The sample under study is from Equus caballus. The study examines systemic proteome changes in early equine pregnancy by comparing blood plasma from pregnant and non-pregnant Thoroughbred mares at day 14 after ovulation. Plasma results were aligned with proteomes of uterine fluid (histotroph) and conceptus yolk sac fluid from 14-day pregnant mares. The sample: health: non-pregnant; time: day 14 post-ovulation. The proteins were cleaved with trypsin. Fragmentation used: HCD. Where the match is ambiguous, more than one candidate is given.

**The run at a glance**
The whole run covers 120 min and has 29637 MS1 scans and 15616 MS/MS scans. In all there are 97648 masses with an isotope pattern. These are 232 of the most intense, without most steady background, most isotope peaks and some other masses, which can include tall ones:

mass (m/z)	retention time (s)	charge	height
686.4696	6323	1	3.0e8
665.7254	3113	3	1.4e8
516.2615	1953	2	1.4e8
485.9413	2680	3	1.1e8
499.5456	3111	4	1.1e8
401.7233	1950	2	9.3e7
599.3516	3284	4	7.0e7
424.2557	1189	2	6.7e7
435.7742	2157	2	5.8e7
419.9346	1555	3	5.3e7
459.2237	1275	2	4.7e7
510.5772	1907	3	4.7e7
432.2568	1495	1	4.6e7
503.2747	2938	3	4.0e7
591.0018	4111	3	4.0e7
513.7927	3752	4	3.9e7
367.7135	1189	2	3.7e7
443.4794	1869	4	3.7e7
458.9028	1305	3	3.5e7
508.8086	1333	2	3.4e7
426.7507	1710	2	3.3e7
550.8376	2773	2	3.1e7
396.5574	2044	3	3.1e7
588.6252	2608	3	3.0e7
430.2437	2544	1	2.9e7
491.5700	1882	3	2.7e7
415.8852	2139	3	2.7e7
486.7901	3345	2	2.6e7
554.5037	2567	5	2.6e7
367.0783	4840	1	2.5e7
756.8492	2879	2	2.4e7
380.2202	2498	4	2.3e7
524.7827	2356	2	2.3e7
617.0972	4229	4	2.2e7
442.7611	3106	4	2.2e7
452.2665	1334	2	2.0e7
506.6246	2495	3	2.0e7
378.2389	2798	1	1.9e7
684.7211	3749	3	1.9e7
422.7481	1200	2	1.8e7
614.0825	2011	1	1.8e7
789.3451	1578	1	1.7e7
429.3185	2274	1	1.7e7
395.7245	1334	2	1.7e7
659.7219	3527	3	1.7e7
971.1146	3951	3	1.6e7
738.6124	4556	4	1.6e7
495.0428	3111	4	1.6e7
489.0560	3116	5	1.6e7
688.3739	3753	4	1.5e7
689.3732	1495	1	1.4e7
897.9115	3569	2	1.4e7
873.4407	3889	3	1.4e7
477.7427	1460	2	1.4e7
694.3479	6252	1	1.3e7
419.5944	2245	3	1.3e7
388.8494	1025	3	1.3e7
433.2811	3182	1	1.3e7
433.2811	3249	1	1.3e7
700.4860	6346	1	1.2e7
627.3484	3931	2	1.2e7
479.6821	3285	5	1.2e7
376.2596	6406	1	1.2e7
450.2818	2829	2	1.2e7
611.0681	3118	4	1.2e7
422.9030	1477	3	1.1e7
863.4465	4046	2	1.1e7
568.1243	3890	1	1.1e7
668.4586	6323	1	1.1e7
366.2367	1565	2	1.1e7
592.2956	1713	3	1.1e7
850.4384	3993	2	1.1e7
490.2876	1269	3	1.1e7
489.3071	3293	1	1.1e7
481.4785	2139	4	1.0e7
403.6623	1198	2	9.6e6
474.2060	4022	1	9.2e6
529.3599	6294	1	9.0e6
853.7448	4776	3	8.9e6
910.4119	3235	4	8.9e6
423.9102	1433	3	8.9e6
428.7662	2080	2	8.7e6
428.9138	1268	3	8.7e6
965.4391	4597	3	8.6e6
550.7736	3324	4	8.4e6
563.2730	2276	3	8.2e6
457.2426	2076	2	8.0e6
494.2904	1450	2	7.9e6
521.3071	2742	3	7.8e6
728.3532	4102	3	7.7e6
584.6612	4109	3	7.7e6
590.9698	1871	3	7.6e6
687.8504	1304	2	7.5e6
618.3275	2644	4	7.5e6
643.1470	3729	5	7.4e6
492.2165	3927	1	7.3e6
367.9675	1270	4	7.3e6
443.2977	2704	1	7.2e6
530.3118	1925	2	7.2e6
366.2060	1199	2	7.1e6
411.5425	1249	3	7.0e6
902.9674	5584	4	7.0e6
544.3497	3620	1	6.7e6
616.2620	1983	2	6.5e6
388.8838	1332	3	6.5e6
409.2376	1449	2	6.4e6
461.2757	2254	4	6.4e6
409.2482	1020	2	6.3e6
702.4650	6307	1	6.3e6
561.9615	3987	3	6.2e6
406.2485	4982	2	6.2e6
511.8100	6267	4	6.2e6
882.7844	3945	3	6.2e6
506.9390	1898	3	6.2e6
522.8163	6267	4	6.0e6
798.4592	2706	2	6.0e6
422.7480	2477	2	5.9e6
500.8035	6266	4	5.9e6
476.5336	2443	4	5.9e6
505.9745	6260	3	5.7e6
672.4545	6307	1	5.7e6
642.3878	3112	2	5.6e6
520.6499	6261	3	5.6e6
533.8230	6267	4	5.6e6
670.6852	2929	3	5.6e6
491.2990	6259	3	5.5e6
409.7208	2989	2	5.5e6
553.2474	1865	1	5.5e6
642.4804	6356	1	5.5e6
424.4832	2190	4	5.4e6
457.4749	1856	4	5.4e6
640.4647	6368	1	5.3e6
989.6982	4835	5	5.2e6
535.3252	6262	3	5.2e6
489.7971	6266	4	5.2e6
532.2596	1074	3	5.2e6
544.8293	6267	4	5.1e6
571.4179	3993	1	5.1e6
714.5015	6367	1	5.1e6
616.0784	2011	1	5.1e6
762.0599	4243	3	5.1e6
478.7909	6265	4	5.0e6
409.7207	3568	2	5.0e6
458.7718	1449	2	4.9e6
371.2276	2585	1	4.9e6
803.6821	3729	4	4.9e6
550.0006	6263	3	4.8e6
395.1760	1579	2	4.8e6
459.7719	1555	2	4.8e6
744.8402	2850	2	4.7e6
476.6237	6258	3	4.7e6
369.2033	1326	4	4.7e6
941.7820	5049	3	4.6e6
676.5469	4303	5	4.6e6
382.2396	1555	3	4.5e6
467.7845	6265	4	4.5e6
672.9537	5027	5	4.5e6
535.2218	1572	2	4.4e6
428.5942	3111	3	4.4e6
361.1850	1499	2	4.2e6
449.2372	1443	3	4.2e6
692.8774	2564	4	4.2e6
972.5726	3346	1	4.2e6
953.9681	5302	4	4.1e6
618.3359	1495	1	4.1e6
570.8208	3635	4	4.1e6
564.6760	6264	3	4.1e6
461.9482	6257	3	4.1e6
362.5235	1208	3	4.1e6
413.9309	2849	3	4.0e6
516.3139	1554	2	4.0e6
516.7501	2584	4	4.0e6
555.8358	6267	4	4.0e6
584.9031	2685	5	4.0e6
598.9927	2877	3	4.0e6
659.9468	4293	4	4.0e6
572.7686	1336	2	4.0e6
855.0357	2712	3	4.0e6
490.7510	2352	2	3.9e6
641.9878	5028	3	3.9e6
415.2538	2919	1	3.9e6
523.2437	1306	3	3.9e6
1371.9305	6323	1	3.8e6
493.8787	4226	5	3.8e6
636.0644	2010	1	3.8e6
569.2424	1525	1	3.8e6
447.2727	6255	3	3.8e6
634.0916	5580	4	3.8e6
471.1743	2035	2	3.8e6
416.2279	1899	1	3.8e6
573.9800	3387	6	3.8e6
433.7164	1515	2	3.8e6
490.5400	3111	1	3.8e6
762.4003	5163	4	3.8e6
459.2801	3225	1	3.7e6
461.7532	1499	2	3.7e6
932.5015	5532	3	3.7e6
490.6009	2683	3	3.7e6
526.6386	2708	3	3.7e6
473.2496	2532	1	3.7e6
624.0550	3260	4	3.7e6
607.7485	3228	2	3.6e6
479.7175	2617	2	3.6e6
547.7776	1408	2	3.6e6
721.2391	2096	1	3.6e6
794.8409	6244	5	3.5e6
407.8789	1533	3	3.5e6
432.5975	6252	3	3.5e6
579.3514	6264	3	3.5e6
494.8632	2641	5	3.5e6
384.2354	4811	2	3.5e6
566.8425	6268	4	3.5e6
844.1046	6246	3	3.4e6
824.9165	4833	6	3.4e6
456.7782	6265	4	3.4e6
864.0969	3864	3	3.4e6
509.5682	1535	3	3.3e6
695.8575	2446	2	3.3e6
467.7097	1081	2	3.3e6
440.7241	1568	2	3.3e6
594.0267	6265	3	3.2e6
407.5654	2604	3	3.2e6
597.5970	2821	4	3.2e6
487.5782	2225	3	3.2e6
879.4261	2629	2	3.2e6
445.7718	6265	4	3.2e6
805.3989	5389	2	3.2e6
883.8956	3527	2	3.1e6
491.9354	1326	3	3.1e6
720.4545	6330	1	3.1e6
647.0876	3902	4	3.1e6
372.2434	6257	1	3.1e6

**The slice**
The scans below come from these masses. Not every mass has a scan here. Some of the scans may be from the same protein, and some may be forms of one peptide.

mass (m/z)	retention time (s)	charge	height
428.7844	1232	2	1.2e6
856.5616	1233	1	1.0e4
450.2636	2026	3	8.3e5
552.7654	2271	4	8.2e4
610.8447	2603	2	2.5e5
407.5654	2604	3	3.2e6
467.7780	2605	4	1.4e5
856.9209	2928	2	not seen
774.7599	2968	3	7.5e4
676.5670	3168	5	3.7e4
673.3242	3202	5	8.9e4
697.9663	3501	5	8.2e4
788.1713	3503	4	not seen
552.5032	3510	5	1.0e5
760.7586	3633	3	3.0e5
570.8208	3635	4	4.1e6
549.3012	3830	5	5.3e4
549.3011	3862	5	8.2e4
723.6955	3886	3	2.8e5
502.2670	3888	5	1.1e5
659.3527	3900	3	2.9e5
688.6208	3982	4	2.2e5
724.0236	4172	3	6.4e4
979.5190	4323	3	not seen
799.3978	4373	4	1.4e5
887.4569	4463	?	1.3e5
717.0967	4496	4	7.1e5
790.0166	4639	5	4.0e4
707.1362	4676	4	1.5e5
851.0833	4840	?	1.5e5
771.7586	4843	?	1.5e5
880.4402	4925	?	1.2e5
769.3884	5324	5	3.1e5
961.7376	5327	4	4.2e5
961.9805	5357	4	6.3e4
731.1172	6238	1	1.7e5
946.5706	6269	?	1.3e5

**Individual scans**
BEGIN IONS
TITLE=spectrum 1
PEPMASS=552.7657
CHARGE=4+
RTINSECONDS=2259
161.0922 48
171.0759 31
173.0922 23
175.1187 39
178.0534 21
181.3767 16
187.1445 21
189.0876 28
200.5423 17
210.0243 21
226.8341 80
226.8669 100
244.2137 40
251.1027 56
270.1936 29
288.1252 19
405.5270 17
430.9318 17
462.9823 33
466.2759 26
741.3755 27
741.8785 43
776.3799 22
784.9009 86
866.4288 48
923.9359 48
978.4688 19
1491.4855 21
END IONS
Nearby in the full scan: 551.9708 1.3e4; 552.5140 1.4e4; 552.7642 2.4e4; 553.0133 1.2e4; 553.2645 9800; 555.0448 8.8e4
Possible identities: {"TSTADYSTFRVGPENDKYR isolated at M+1": "high"}
Fragment matches:
784.9009 y13++
251.1027 int. YS
161.0922 a2
866.4288 y14++
923.9359 y15++
741.8785 y12++ M+1
175.1187 y1
171.0759 b2-H2O
189.0876 b2
741.3755 y12++
466.2759 y3
173.0922 int. TA
776.3799 y13-NH3++
978.4688 y8

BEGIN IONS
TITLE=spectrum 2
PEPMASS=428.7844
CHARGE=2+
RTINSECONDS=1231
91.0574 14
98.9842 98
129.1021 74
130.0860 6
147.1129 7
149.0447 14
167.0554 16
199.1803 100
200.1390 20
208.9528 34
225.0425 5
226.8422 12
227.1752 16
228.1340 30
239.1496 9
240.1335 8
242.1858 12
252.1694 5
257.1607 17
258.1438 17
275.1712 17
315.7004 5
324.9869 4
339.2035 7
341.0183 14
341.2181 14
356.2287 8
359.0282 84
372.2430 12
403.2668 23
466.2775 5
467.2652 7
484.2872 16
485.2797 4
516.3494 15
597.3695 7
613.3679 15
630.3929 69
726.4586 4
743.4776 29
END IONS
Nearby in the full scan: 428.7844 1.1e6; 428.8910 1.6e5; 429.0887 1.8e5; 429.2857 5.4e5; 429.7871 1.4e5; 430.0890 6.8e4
Possible identities: {"IINLKQK": "very high"}
Fragment matches:
199.1803 a2
129.1021 y1-H2O
630.3929 y5
228.1340 int. IN
743.4776 y6
403.2668 y3
200.1390 int. IN-CO
258.1438 y2-NH3
275.1712 y2
257.1607 y2-H2O
227.1752 b2
484.2872 int. NLKQ
613.3679 y5-NH3
516.3494 y4
341.2181 b3
242.1858 int. LK
372.2430 y6++
356.2287 int. NLK
147.1129 y1
130.0860 y1-NH3
315.7004 y5++

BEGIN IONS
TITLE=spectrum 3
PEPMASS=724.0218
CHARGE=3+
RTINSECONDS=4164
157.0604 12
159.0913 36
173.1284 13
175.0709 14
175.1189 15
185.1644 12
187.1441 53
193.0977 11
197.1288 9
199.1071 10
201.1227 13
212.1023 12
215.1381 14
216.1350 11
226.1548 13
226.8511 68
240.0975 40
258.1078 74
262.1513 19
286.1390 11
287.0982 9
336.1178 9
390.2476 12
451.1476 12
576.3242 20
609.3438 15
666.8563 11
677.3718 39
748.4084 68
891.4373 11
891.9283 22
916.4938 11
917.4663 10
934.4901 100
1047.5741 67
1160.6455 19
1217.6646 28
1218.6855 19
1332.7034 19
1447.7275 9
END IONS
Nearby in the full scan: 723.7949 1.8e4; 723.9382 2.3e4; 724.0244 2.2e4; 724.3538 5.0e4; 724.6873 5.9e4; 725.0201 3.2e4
Possible identities: {"SSTLNGYDN[Deamidated]GIIWATWKSR": "very high"}
Fragment matches:
934.4901 y7
258.1078 b3-H2O
748.4084 y6
1047.5741 y8
187.1441 int. TL-CO
677.3718 y5
159.0913 W immonium
1217.6646 y10
576.3242 y4
1332.7034 y11
262.1513 y2
1160.6455 y9
609.3438 y10++
175.1189 y1
215.1381 int. TL
175.0709 b2
157.0604 b2-H2O
390.2476 y3
451.1476 int. GYDN[Deamidated]
216.1350 int. KS
891.4373 y15++
666.8563 y11++
286.1390 int. N[Deamidated]GI
917.4663 y7-NH3
1447.7275 y12
197.1288 int. TL-H2O
336.1178 int. GYD

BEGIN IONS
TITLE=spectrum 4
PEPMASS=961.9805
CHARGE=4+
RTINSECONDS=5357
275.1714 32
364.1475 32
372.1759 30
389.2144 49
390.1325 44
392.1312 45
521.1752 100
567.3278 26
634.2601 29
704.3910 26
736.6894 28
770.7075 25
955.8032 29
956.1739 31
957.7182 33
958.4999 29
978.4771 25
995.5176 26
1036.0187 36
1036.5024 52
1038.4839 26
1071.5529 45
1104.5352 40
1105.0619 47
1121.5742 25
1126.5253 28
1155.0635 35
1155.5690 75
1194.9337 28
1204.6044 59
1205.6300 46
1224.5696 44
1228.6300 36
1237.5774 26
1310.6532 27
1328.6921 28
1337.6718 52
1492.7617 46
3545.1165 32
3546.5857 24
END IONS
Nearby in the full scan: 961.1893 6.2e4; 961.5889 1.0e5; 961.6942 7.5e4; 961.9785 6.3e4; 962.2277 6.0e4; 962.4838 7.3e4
Possible identities: {"MMEEIVKYEALVVTHESTIRFLQDIYNSN[Deamidated]NQK isolated at M+1": "low", "MMEEIVKYEALVVTHESTIRFLQDIYN[Deamidated]SNNQK isolated at M+1": "very low", "MMEEIVKYEALVVTHESTIRFLQDIYNSNN[Deamidated]QK isolated at M+1": "very low", "MMEEIVKYEALVVTHESTIRFLQ[Deamidated]DIYNSNNQK isolated at M+1": "very low"}
Fragment matches, assuming the first:
521.1752 b4
1155.5690 y19++ M+1
1204.6044 y20++
1337.6718 b11
389.2144 y3
392.1312 b3
1224.5696 b10
390.1325 int. MEE
1104.5352 y18++
1036.0187 y17++
1155.0635 y19++
275.1714 y2
372.1759 int. EEI
634.2601 b5
736.6894 y18+++

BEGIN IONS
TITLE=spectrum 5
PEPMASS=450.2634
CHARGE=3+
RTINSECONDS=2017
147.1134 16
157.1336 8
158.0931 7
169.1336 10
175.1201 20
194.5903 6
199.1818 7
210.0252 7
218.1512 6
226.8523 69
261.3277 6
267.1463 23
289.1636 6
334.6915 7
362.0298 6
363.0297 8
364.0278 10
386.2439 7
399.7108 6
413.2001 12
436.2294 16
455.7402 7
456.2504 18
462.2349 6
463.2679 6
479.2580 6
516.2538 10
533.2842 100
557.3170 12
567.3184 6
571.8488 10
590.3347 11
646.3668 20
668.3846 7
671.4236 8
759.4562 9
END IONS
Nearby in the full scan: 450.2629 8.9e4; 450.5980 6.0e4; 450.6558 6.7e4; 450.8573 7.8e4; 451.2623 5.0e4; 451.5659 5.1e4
Possible identities: {"KTTMKIIPFNR": "very high"}
Fragment matches:
533.2842 y4
267.1463 y4++
646.3668 y5
175.1201 y1
436.2294 y3
590.3347 b5
516.2538 y4-NH3
759.4562 y6
158.0931 y1-NH3
462.2349 b4
289.1636 y2

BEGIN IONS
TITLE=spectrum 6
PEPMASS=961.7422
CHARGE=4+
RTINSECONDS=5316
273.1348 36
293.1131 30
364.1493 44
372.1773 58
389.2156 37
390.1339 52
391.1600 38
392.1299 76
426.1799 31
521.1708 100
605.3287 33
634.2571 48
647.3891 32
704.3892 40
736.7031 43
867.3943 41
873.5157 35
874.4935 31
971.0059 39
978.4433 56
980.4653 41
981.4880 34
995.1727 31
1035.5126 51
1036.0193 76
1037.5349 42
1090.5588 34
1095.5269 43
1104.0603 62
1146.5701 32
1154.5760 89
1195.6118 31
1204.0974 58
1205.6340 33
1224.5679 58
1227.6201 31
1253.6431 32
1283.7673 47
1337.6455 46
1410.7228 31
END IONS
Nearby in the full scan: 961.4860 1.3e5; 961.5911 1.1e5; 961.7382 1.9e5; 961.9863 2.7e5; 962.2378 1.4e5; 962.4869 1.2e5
Possible identities: {"MMEEIVKYEALVVTHESTIRFLQDIYNSNNQK isolated at M+1": "high"}
Fragment matches:
521.1708 b4
1154.5760 y19++
1036.0193 y17++ M+1
392.1299 b3
1104.0603 y18++
1204.0974 y20++
372.1773 int. EEI
1224.5679 b10
390.1339 int. MEE
1035.5126 y17++
634.2571 b5
1337.6455 b11
364.1493 int. YEA
1095.5269 y9
1037.5349 y26+++
867.3943 y7
980.4653 y8
971.0059 y16++
389.2156 y3
1253.6431 y21++
1195.6118 y20-NH3++
293.1131 int. YE

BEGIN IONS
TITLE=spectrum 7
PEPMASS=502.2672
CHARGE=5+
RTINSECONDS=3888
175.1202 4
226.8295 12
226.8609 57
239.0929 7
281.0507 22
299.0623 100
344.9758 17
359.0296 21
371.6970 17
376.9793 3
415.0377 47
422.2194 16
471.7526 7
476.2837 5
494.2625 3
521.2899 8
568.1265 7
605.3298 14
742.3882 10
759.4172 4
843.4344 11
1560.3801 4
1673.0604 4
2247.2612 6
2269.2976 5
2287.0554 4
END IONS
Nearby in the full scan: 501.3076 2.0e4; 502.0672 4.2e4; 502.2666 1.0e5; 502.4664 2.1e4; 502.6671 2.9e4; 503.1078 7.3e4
Possible identities: {"KMMEEIVKYEALVVTHESTIR isolated at M+1": "high"}
Fragment matches:
371.6970 y6++
422.2194 y7++
605.3298 y5
843.4344 y7
742.3882 y6
521.2899 y9++
471.7526 y8++
476.2837 y4
175.1202 y1

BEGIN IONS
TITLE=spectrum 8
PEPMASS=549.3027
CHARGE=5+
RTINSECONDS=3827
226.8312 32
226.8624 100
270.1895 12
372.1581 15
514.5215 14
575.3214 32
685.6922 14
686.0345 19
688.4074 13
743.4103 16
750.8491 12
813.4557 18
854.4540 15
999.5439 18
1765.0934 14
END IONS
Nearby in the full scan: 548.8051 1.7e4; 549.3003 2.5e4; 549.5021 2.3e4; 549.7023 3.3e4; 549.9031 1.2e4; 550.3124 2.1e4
Possible identities: {"TTMKIIPFNRIAIGEGQQFHLGAAK isolated at M+1": "very low", "TTMKIIPFN[Deamidated]RIAIGEGQQFHLGAAK": "very low"}
Fragment matches, assuming the first:
575.3214 b5
999.5439 y9
743.4103 y7
854.4540 y8-NH3
688.4074 b6

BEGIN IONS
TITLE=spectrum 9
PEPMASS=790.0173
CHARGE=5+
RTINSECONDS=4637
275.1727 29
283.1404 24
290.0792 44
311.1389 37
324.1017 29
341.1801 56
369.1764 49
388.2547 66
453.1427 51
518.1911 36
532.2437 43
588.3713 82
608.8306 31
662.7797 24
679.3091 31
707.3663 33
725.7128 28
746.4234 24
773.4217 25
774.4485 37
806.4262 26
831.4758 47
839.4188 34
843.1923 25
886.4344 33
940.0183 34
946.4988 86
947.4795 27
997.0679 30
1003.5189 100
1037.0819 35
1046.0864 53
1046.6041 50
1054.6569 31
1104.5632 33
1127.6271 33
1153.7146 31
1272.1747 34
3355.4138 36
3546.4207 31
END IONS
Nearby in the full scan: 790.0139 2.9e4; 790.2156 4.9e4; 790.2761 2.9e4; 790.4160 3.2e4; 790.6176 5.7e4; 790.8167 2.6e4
Possible identities: {"ESGLYFIKPLKAKQQFLVYC[Carbamidomethyl]EIDATGN[Deamidated]GWTVLQK": "high"}
Fragment matches:
1003.5189 y9
946.4988 y8
588.3713 y5
388.2547 y3
1046.0864 b18++
453.1427 int. YC[Carbamidomethyl]E
369.1764 b4-H2O
831.4758 y7
290.0792 int. C[Carbamidomethyl]E
532.2437 b5-H2O
774.4485 y6
311.1389 int. YF
518.1911 int. C[Carbamidomethyl]EID
1037.0819 b18-H2O++
1272.1747 b21++
940.0183 b16++
1127.6271 b19++
1104.5632 y10
679.3091 b6-H2O
324.1017 int. YC[Carbamidomethyl]
275.1727 y2

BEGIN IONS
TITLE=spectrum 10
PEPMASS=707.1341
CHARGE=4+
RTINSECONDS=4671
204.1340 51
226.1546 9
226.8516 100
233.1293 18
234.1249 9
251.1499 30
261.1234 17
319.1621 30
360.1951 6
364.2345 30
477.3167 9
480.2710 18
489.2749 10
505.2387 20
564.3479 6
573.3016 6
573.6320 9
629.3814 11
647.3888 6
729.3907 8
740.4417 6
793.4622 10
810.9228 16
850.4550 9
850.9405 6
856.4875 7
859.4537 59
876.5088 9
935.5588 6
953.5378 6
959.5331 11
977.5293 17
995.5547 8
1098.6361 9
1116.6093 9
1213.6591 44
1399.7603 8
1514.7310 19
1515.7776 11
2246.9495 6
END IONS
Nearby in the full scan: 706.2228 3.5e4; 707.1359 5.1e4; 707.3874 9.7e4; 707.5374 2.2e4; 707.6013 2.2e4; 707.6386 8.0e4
Possible identities: {"IHLISTQTTIPYVLRVQLEDWN[Deamidated]GK": "very high"}
Fragment matches:
859.4537 y14++
204.1340 y2
251.1499 b2
319.1621 y3
364.2345 b3
505.2387 y4
233.1293 int. PY-CO
261.1234 int. PY
977.5293 b9-H2O
810.9228 y13++
629.3814 int. PYVLR
793.4622 b7
489.2749 b9-H2O++
477.3167 b4
850.4550 y14-H2O++
573.6320 y14+++ M+1
876.5088 b8-H2O
729.3907 y12++
995.5547 b9
573.3016 y14+++
850.9405 y14-NH3++
564.3479 b5
647.3888 b6-H2O

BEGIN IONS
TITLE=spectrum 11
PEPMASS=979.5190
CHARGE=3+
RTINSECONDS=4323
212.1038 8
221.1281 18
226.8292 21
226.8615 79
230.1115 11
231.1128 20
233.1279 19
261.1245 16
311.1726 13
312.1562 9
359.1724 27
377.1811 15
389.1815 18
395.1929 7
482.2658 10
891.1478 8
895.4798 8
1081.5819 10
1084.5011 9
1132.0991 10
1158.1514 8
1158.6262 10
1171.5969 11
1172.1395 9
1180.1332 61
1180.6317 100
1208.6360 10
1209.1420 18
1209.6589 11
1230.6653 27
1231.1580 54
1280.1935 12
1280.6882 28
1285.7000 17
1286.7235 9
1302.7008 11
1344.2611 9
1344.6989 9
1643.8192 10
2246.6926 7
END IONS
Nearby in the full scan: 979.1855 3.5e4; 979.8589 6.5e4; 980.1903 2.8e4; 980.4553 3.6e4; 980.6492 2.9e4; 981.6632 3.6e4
Possible identities: {"FTQVTPTSLTAQWTAPN[Deamidated]VQLTGYRVR": "low", "FTQVTPTSLTAQ[Deamidated]WTAPNVQLTGYRVR": "low", "FTQVTPTSLTAQWTAPNVQ[Deamidated]LTGYRVR": "very low"}
Fragment matches, assuming the first:
1180.6317 y21++
1231.1580 y22++
1280.6882 y23++
359.1724 b3-H2O
231.1128 b2-H2O
221.1281 a2
1285.7000 y11-H2O
377.1811 b3
1081.5819 y19++
1132.0991 y20++
312.1562 int. PN[Deamidated]V
1344.6989 y24++
895.4798 y15++

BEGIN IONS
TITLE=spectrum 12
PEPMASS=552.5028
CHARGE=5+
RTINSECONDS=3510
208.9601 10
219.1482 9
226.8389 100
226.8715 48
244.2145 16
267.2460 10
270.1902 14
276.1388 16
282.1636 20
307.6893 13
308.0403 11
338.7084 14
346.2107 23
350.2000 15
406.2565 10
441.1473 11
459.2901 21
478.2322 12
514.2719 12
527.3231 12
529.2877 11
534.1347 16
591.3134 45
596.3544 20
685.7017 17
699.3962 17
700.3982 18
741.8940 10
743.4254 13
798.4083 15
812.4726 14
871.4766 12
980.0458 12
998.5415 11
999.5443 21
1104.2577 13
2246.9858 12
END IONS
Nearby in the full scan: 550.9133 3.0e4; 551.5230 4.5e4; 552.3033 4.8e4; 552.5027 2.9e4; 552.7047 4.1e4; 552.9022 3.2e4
Possible identities: {"TTM[Oxidation]KIIPFNRIAIGEGQQFHLGAAK isolated at M+1": "high", "TTM[Oxidation]KIIPFN[Deamidated]RIAIGEGQQFHLGAAK": "very low"}
Fragment matches, assuming the first:
591.3134 b5
346.2107 y4
999.5443 y9
459.2901 y5
596.3544 y6
700.3982 int. PFNRIA M+1
699.3962 int. PFNRIA
743.4254 y7
478.2322 b4
527.3231 b5-CH4SO
871.4766 y8

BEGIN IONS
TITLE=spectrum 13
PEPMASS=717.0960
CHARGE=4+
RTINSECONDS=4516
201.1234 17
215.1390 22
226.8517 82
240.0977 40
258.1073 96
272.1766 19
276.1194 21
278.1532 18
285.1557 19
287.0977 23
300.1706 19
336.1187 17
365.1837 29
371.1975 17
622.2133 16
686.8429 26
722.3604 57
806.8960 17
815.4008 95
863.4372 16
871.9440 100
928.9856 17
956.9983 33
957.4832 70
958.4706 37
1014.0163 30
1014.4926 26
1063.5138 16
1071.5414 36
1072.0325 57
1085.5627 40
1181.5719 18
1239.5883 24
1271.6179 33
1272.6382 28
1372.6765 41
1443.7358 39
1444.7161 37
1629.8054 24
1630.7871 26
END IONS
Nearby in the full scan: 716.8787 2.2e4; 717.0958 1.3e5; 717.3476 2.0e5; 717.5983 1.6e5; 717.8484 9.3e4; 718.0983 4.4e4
Compared with scan 3, this peptide measures about 695.31 Da heavier. Moved by the same mass: that scan's y3 to 1085.5627 (y8 here), y4 to 1271.6179 (y9 here), y5 to 1372.6765 (y10 here), y6 to 1443.7358 (y11 here), y7 to 1629.8054 (y12 here).
Possible identities: {"SSTLN[Deamidated]GYDNGIIWATWKSRWYSMK": "high"}
Fragment matches:
871.9440 y13++
258.1073 b3-H2O
815.4008 y12++
722.3604 y11++
1372.6765 y10
1085.5627 y8
1443.7358 y11
1071.5414 y17++
1271.6179 y9
956.9983 y15++
1014.0163 y16++
365.1837 y3
686.8429 y10++
1629.8054 y12
287.0977 int. DNG
215.1390 int. TL
276.1194 b3
272.1766 int. IW-CO
285.1557 int. NGI
300.1706 int. IW
1181.5719 y19++
278.1532 y2
806.8960 y12-NH3++
371.1975 b4-H2O
336.1187 int. N[Deamidated]GY
863.4372 y13-NH3++

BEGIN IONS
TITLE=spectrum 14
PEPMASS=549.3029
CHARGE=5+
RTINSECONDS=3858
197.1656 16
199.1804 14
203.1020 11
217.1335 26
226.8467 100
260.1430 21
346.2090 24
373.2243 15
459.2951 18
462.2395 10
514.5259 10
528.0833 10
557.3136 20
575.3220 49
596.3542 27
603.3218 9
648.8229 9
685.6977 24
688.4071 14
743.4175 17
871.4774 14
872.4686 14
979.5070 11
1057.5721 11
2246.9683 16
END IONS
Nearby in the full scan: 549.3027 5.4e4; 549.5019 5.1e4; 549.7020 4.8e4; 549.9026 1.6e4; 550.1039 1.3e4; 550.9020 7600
Possible identities: {"TTMKIIPFN[Deamidated]RIAIGEGQQFHLGAAK": "low", "TTMKIIPFNRIAIGEGQQFHLGAAK isolated at M+1": "very low", "TTMKIIPFNRIAIGEGQ[Deamidated]QFHLGAAK": "very low"}
Fragment matches, assuming the first:
575.3220 b5
596.3542 y6
685.6977 y19+++
346.2090 y4
260.1430 int. MK
557.3136 b5-H2O
459.2951 y5
743.4175 y7
373.2243 int. MKI
871.4774 y8
688.4071 b6
872.4686 b16++
203.1020 b2
979.5070 y18++
462.2395 b4

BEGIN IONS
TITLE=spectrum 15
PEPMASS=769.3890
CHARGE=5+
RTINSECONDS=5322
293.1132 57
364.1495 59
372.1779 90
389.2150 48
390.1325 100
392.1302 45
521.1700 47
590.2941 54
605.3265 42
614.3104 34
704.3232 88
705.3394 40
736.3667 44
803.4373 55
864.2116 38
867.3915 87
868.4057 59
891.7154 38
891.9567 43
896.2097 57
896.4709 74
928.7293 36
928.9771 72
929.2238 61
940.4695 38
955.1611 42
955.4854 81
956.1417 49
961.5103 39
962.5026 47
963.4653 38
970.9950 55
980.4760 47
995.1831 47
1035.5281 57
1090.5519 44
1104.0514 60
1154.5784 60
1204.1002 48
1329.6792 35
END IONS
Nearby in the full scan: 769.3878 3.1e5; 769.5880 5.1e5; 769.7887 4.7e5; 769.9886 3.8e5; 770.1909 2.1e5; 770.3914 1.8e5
Possible identities: {"MMEEIVKYEALVVTHESTIRFLQDIYNSNNQK": "high"}
Fragment matches:
390.1325 int. MEE
372.1779 int. EEI
704.3232 y6
867.3915 y7
1104.0514 y18++
1154.5784 y19++
364.1495 int. YEA
1035.5281 y17++
970.9950 y16++
590.2941 y5
389.2150 y3
1204.1002 y20++
980.4760 y8
521.1700 b4
392.1302 b3
736.3667 y18+++
955.1611 b24+++
963.4653 y8-NH3
940.4695 y24+++

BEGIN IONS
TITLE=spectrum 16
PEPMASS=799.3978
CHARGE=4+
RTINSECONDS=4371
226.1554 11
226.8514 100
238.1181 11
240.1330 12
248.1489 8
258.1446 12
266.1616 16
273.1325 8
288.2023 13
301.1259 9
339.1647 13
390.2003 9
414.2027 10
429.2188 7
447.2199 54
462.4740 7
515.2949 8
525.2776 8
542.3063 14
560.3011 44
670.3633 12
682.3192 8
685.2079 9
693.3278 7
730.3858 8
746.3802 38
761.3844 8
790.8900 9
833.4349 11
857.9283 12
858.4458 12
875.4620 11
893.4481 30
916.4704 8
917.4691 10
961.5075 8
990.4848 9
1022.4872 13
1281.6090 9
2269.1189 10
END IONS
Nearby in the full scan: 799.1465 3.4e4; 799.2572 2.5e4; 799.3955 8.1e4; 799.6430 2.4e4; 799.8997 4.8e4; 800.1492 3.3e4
Possible identities: {"KNWIQYKEGFGYLSPTGTTEFWLGNEK isolated at M+1": "very high"}
Fragment matches:
447.2199 y4
560.3011 y5
746.3802 y6
893.4481 y7
542.3063 b4
1022.4872 y8
258.1446 y2-H2O
857.9283 b14++
670.3633 b5
833.4349 b6
1281.6090 y11
390.2003 y3
301.1259 int. NW
525.2776 b4-NH3
273.1325 int. NW-CO
961.5075 b7
429.2188 b3

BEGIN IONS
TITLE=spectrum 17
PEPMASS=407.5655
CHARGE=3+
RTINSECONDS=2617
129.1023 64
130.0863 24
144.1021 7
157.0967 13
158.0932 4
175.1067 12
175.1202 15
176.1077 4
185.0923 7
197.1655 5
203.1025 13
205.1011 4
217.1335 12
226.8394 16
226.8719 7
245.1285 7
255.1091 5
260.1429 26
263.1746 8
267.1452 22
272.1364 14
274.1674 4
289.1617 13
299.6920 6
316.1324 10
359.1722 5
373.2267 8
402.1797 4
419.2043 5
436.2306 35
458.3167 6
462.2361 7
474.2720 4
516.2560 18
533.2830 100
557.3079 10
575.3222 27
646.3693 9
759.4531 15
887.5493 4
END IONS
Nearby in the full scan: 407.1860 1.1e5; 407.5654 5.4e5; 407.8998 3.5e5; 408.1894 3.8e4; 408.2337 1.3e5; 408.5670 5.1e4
Relative to scan 5, the neutral mass is about 128.09 Da lighter. Shared peaks include scan 5's y1, y2, y3, y4, y4++, y5 and y6. Moved by the same mass: scan 5's b5 to 462.2361 (b4 here).
Possible identities: {"TTMKIIPFNR": "very high"}
Fragment matches:
533.2830 y4
436.2306 y3
575.3222 b5
260.1429 int. MK
267.1452 y4++
516.2560 y4-NH3
759.4531 y6
175.1202 y1
272.1364 y2-NH3
203.1025 b2
289.1617 y2
217.1335 int. PF-CO
175.1067 a2
316.1324 b3-H2O
557.3079 b5-H2O
646.3693 y5
373.2267 int. MKI
462.2361 b4
185.0923 b2-H2O
245.1285 int. PF
359.1722 int. PFN
419.2043 y3-NH3
474.2720 int. TMKI
176.1077 a2 M+1
158.0932 y1-NH3
887.5493 y7

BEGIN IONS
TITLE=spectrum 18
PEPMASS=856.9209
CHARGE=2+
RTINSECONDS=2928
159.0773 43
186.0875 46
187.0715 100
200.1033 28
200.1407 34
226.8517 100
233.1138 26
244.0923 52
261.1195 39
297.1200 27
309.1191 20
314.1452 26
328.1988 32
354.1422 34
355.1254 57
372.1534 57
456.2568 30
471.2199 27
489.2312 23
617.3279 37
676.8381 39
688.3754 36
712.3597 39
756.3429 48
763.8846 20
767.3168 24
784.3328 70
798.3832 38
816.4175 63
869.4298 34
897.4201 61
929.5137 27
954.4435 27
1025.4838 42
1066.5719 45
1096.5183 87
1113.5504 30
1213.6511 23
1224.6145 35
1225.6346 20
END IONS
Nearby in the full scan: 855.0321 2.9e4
Possible identities: {"GEGQQFHLGAAKQAGDV": "very high"}
Fragment matches:
187.0715 b2
1096.5183 b11
784.3328 b7
816.4175 y9
897.4201 b8
372.1534 b4
355.1254 b4-NH3
244.0923 b3
756.3429 a7
186.0875 int. GQ
1066.5719 y11
159.0773 a2
1025.4838 b10
676.8381 b13++
712.3597 b14++
798.3832 b16++
617.3279 y6
688.3754 y7
1224.6145 b12
354.1422 b4-H2O
200.1407 int. AK
869.4298 a8
328.1988 int. AKQ
456.2568 y10-H2O++
200.1033 int. QA
929.5137 y10
471.2199 y5-H2O
954.4435 b9
233.1138 y2
314.1452 int. GQQ
767.3168 b7-NH3
1213.6511 y12
489.2312 y5
763.8846 y15++

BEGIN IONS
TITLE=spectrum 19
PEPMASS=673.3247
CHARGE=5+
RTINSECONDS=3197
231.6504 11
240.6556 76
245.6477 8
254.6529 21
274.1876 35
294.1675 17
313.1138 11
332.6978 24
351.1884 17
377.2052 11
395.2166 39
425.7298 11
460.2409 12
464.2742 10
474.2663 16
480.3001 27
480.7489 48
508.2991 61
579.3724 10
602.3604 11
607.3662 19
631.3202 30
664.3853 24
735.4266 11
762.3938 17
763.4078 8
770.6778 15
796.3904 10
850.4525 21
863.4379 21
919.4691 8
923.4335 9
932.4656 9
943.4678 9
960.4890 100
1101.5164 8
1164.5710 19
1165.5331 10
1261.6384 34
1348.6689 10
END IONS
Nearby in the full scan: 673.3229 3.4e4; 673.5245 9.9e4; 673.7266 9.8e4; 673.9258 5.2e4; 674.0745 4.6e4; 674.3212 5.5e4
Possible identities: {"RHTIVGADSVQC[Carbamidomethyl]YHFGWSPGFPTC[Carbamidomethyl]KAEVR": "very high"}
Fragment matches:
960.4890 y8
508.2991 b4
480.7489 y8++
395.2166 b3
274.1876 y2
1261.6384 y11
631.3202 y11++
480.3001 a4
332.6978 b6++
664.3853 b6
254.6529 b4++
863.4379 y7
850.4525 b8
607.3662 b5
1164.5710 y10
294.1675 b2
762.3938 y6
474.2663 y4
460.2409 b9-H2O++
735.4266 b7
425.7298 b8++
602.3604 y5
377.2052 b3-H2O
579.3724 a5
796.3904 y14++
1348.6689 y12
943.4678 y8-NH3
245.6477 b4-H2O++
919.4691 b9-H2O

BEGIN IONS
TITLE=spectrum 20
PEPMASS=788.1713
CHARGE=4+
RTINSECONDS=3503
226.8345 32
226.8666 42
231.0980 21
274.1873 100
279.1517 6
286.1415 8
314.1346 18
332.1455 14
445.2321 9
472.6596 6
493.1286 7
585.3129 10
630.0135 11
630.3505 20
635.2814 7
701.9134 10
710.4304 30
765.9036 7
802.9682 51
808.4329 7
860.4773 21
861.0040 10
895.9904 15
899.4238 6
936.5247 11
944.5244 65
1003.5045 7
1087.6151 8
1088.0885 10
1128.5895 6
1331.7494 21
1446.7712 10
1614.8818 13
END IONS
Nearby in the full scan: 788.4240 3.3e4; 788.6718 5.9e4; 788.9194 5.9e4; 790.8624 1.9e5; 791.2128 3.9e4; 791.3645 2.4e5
Possible identities: {"TETITGFQVDAVPAN[Deamidated]GQPPIQRTIKPDVR": "high"}
Fragment matches:
274.1873 y2
944.5244 y17++
802.9682 y14++
710.4304 y12++
860.4773 y15++
231.0980 b2
630.3505 y17+++ M+1
314.1346 b3-H2O
895.9904 y16++
332.1455 b3
630.0135 y17+++
701.9134 y12-NH3++
445.2321 b4
286.1415 int. VDA

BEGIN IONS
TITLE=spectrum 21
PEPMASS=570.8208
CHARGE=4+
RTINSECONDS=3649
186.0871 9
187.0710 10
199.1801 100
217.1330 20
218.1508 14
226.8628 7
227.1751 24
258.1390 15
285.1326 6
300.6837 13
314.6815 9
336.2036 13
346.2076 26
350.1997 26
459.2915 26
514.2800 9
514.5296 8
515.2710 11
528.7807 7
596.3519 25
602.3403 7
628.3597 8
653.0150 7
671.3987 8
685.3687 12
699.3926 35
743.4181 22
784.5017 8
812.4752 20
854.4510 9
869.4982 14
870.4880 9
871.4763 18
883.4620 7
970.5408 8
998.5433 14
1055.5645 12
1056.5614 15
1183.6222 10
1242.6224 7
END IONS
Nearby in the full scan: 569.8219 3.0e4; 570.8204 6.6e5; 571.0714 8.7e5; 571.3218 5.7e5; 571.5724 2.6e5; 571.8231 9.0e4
Possible identities: {"IIPFNRIAIGEGQQFHLGAAK": "very high"}
Fragment matches:
199.1801 a2
699.3926 int. PFNRIA
459.2915 y5
346.2076 y4
596.3519 y6
227.1751 b2
743.4181 y7
871.4763 y8
1056.5614 y10
218.1508 y2
685.3687 y19+++
515.2710 int. PFNR
187.0710 int. GE
186.0871 int. GQ
854.4510 y8-NH3
514.2800 y19++++
514.5296 y19++++ M+1
628.3597 int. PFNRI
653.0150 y18+++
1242.6224 y12
528.7807 y10++
285.1326 int. FH

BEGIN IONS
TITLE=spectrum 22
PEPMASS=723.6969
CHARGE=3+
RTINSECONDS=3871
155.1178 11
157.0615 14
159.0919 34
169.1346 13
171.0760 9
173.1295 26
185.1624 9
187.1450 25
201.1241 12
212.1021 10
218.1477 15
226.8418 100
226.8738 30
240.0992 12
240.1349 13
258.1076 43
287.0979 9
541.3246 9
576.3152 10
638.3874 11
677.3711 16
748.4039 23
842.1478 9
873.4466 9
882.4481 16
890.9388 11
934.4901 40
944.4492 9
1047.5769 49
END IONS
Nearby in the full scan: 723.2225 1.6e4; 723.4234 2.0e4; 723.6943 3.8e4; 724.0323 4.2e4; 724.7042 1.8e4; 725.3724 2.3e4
Relative to scan 3, the neutral mass is about 0.97 Da lighter. Recurring here: that scan's y4, y5, y6, y7 and y8. Shifted by that mass, divided by the ion's charge: that scan's y15++ to 890.9388.
Possible identities: {"SSTLNGYDNGIIWATWKSR": "high"}
Fragment matches:
1047.5769 y8
258.1076 b3-H2O
934.4901 y7
159.0919 W immonium
748.4039 y6
677.3711 y5
157.0615 b2-H2O
890.9388 y15++
576.3152 y4
287.0979 int. DNG

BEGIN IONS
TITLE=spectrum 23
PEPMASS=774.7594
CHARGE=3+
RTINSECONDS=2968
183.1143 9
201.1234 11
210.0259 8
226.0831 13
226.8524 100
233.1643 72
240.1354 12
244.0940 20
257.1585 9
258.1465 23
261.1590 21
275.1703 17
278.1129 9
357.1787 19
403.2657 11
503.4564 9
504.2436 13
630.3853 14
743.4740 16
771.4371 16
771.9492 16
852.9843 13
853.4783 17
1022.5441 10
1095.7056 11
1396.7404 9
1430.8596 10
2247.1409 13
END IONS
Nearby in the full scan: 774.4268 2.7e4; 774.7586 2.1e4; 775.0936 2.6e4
Possible identities: {"FLQDIYNSNNQKIINLKQK isolated at M+1": "high"}
Fragment matches:
233.1643 a2
258.1465 y2-NH3
261.1590 b2
244.0940 int. QD
357.1787 int. LQD
275.1703 y2
743.4740 y6
771.4371 y13++
630.3853 y5
504.2436 b4
403.2657 y3
1022.5441 y17-NH3++
257.1585 y2-H2O
278.1129 int. YN

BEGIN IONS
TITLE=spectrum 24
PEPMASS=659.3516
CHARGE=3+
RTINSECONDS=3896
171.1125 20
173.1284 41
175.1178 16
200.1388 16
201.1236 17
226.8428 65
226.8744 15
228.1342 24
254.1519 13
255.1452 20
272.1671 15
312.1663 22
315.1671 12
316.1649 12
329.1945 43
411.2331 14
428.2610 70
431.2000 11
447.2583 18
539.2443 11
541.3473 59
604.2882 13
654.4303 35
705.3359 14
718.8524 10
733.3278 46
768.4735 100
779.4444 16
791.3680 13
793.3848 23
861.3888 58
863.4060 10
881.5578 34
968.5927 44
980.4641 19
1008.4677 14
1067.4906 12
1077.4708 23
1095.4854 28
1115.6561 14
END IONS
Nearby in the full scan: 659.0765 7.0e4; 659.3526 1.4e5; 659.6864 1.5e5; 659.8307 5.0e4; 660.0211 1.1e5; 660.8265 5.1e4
Possible identities: {"ASGRTMEQFSINLIVGPR": "very high"}
Fragment matches:
768.4735 y7
428.2610 y4
541.3473 y5
861.3888 b8
733.3278 b7
968.5927 y9
329.1945 y3
173.1284 int. SI-CO
654.4303 y6
881.5578 y8
1095.4854 b10
228.1342 int. IN
1077.4708 b10-H2O
312.1663 y3-NH3
255.1452 y2-NH3
980.4641 a9
201.1236 int. SI
200.1388 int. IN-CO
175.1178 y1
272.1671 y2
1115.6561 y10
411.2331 y4-NH3
705.3359 a7
1008.4677 b9
254.1519 int. VGP
604.2882 b6
1067.4906 a10
315.1671 int. SIN
431.2000 b8++
539.2443 b10-H2O++

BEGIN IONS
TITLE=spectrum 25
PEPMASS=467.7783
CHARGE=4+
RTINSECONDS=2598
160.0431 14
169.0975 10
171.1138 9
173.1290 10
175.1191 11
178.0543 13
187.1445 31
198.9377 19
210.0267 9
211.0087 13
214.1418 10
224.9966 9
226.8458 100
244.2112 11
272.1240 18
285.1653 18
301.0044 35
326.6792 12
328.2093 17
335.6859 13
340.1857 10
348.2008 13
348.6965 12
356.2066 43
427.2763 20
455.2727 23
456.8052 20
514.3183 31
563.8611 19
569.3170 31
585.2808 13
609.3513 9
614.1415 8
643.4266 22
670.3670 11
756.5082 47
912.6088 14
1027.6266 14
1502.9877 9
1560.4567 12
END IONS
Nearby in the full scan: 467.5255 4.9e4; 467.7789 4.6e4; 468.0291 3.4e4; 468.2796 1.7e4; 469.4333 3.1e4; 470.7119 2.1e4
Possible identities: {"RQAVNTAVDGVIIRNLK isolated at M+1": "very high"}
Fragment matches:
756.5082 y6
356.2066 b3
514.3183 y9++
569.3170 b5
455.2727 b4
643.4266 y5
456.8052 y8++
427.2763 a4
563.8611 y10++
272.1240 int. VDG
285.1653 b2
328.2093 a3
1027.6266 y9
912.6088 y8
335.6859 b6++
326.6792 b6-H2O++
670.3670 b6
171.1138 int. AV

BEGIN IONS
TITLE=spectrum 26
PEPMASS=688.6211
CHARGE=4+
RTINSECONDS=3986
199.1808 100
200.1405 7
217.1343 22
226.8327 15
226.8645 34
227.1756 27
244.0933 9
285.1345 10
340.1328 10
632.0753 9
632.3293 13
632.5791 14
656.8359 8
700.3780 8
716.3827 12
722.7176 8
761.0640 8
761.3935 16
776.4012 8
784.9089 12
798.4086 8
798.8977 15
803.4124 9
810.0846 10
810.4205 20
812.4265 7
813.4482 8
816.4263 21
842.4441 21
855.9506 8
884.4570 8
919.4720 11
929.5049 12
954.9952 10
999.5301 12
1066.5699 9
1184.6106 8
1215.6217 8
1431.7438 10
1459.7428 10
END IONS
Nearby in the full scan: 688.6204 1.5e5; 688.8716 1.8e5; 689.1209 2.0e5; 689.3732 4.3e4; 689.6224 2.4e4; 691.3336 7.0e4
Possible identities: {"IIPFN[Deamidated]RIAIGEGQQFHLGAAKQAGDV": "low", "IIPFNRIAIGEGQQFHLGAAKQAGDV isolated at M+1": "very low", "IIPFNRIAIGEGQ[Deamidated]QFHLGAAKQAGDV": "very low", "IIPFNRIAIGEGQQ[Deamidated]FHLGAAKQAGDV": "very low"}
Fragment matches, assuming the first:
199.1808 a2
227.1756 b2
816.4263 y9
842.4441 y24+++
810.4205 y23+++ M+1
761.3935 y22+++ M+1
632.5791 y24++++ M+2
632.3293 y24++++ M+1
929.5049 y10
285.1345 int. FH
810.0846 y23+++
244.0933 int. GEG
632.0753 y24++++
1066.5699 y11
722.7176 y21+++
761.0640 y22+++
700.3780 int. PFN[Deamidated]RIA
798.4086 y9-H2O
200.1405 int. AK

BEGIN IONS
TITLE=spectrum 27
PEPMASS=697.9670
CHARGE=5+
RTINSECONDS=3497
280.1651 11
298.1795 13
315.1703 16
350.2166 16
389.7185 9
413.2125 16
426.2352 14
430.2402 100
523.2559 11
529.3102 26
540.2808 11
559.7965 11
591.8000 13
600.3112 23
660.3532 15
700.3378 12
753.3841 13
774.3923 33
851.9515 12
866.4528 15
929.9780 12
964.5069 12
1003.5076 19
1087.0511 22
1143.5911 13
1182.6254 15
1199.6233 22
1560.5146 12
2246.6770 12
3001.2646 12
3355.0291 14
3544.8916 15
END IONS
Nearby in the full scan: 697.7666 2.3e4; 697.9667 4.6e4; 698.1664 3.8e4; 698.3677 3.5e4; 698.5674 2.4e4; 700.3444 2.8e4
Possible identities: {"IVHFGTREKLPDSSYQSINIPVTQNMVPSAR isolated at M+1": "high"}
Fragment matches:
430.2402 y4
774.3923 y7
529.3102 y5
600.3112 y11++
1199.6233 y11
1087.0511 b19++
1003.5076 y9
413.2125 y4-NH3
350.2166 b3
660.3532 y6
426.2352 int. PVTQ
1143.5911 b20++
591.8000 y11-NH3++
929.9780 b16++
540.2808 int. PVTQN

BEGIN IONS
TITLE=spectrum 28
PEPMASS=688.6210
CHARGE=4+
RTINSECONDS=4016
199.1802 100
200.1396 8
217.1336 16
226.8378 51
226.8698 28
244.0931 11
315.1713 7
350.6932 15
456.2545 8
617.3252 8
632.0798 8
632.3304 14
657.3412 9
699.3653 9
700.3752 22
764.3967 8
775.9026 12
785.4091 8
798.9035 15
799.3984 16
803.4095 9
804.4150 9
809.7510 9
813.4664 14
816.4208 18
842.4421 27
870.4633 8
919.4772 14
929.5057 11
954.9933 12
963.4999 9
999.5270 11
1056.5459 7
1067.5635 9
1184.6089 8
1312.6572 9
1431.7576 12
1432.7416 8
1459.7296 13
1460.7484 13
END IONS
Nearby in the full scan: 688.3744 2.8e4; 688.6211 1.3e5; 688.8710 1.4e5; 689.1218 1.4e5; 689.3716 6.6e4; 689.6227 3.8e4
Possible identities: {"IIPFN[Deamidated]RIAIGEGQQFHLGAAKQAGDV": "very low", "IIPFNRIAIGEGQQFHLGAAKQAGDV isolated at M+1": "very low", "IIPFNRIAIGEGQQ[Deamidated]FHLGAAKQAGDV": "very low", "IIPFNRIAIGEGQ[Deamidated]QFHLGAAKQAGDV": "very low"}
Fragment matches, assuming the first:
199.1802 a2
842.4421 y24+++
700.3752 int. PFN[Deamidated]RIA
816.4208 y9
799.3984 y9-NH3
632.3304 y24++++ M+1
244.0931 int. GEG
929.5057 y10
456.2545 y10-H2O++
617.3252 y6
632.0798 y24++++

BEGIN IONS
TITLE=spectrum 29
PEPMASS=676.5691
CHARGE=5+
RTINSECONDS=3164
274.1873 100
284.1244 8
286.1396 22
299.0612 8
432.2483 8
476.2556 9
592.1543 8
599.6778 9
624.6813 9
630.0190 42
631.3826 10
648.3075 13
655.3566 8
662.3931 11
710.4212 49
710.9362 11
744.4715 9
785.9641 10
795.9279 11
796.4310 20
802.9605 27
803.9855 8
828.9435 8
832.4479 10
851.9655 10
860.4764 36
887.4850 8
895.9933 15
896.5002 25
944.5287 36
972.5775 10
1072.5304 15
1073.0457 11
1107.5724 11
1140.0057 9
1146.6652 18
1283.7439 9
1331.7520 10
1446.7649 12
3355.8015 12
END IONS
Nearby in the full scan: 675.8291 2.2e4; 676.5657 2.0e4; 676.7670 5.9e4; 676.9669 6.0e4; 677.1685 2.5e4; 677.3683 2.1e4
Against scan 20, the neutral mass is about 229.15 Da heavier. The peaks in common include that scan's y2, y12++, y14++, y15++, y16++, y17++ and y17+++.
Possible identities: {"TKTETITGFQVDAVPAN[Deamidated]GQPPIQRTIKPDVR": "high"}
Fragment matches:
274.1873 y2
710.4212 y12++
630.0190 y17+++
860.4764 y15++
944.5287 y17++
802.9605 y14++
896.5002 y16++ M+1
286.1396 int. VDA
895.9933 y16++
1107.5724 b10
851.9655 y15-NH3++
832.4479 b8
284.1244 int. PAN[Deamidated]
887.4850 y16-NH3++

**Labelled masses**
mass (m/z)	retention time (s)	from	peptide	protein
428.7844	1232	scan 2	IINLKQK	FGG
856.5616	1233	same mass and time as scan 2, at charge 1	IINLKQK	FGG
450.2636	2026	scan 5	KTTMKIIPFNR	FGG
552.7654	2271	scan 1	TSTADYSTFRVGPENDKYR isolated at M+1	FGG
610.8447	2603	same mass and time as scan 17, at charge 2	TTMKIIPFNR	FGG
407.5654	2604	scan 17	TTMKIIPFNR	FGG
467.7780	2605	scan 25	RQAVNTAVDGVIIRNLK isolated at M+1	ITIH1
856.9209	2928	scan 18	GEGQQFHLGAAKQAGDV	FGG
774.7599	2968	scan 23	FLQDIYNSNNQKIINLKQK isolated at M+1	FGG
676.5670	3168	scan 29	TKTETITGFQVDAVPAN[Deamidated]GQPPIQRTIKPDVR	FN1
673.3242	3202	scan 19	RHTIVGADSVQC[Carbamidomethyl]YHFGWSPGFPTC[Carbamidomethyl]KAEVR	CFH
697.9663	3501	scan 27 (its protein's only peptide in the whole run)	IVHFGTREKLPDSSYQSINIPVTQNMVPSAR isolated at M+1	Complement C5 (A0A9L0RMF3) (rests on one peptide)
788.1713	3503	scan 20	TETITGFQVDAVPAN[Deamidated]GQPPIQRTIKPDVR	FN1
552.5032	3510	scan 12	TTM[Oxidation]KIIPFNRIAIGEGQQFHLGAAK isolated at M+1	FGG
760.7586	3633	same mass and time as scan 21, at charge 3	IIPFNRIAIGEGQQFHLGAAK	FGG
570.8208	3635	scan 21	IIPFNRIAIGEGQQFHLGAAK	FGG
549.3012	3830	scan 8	TTMKIIPFNRIAIGEGQQFHLGAAK isolated at M+1 (only a guess)	FGG, if the peptide is right
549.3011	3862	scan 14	TTMKIIPFN[Deamidated]RIAIGEGQQFHLGAAK (uncertain)	FGG, if the peptide is right
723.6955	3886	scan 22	SSTLNGYDNGIIWATWKSR	FGG
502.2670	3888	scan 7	KMMEEIVKYEALVVTHESTIR isolated at M+1	FGG
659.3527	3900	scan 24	ASGRTMEQFSINLIVGPR	ITIH1
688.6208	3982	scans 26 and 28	IIPFN[Deamidated]RIAIGEGQQFHLGAAKQAGDV (only a guess)	FGG, if the peptide is right
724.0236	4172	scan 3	SSTLNGYDN[Deamidated]GIIWATWKSR	FGG
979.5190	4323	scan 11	FTQVTPTSLTAQWTAPN[Deamidated]VQLTGYRVR (site uncertain)	FN1
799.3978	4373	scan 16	KNWIQYKEGFGYLSPTGTTEFWLGNEK isolated at M+1	FGG
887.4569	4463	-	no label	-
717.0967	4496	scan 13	SSTLN[Deamidated]GYDNGIIWATWKSRWYSMK	FGG
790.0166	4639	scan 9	ESGLYFIKPLKAKQQFLVYC[Carbamidomethyl]EIDATGN[Deamidated]GWTVLQK	FGG
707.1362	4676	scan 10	IHLISTQTTIPYVLRVQLEDWN[Deamidated]GK	FGG
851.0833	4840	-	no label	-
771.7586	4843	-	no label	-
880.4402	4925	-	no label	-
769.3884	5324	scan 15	MMEEIVKYEALVVTHESTIRFLQDIYNSNNQK	FGG
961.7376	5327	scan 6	MMEEIVKYEALVVTHESTIRFLQDIYNSNNQK isolated at M+1	FGG
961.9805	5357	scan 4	MMEEIVKYEALVVTHESTIRFLQDIYNSN[Deamidated]NQK isolated at M+1 (uncertain)	FGG
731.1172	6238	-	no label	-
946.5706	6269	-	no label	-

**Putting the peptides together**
- Scans 1, 2, 3, 4, 5, 6, 7, 9, 10, 12, 13, 15, 16, 17, 18, 21, 22 and 23: 15 peptides of Fibrinogen gamma chain (FGG, F6W2Y1). These scans cover residues 114-153, 196-229, 239-308 and 390-444 of its 444 residues. Scans 8, 14, 26 and 28 may belong here too.
- Scans 11, 20 and 29: 3 peptides of Fibronectin (FN1, Q28377). These scans cover residues 1821-1846 and 1927-1957 of its 2477 residues.
- Scans 24 and 25: 2 peptides of Inter-alpha-trypsin inhibitor heavy chain H1 (ITIH1, A0A9L0S1S1). These scans cover residues 40-56 and 137-154 of its 908 residues.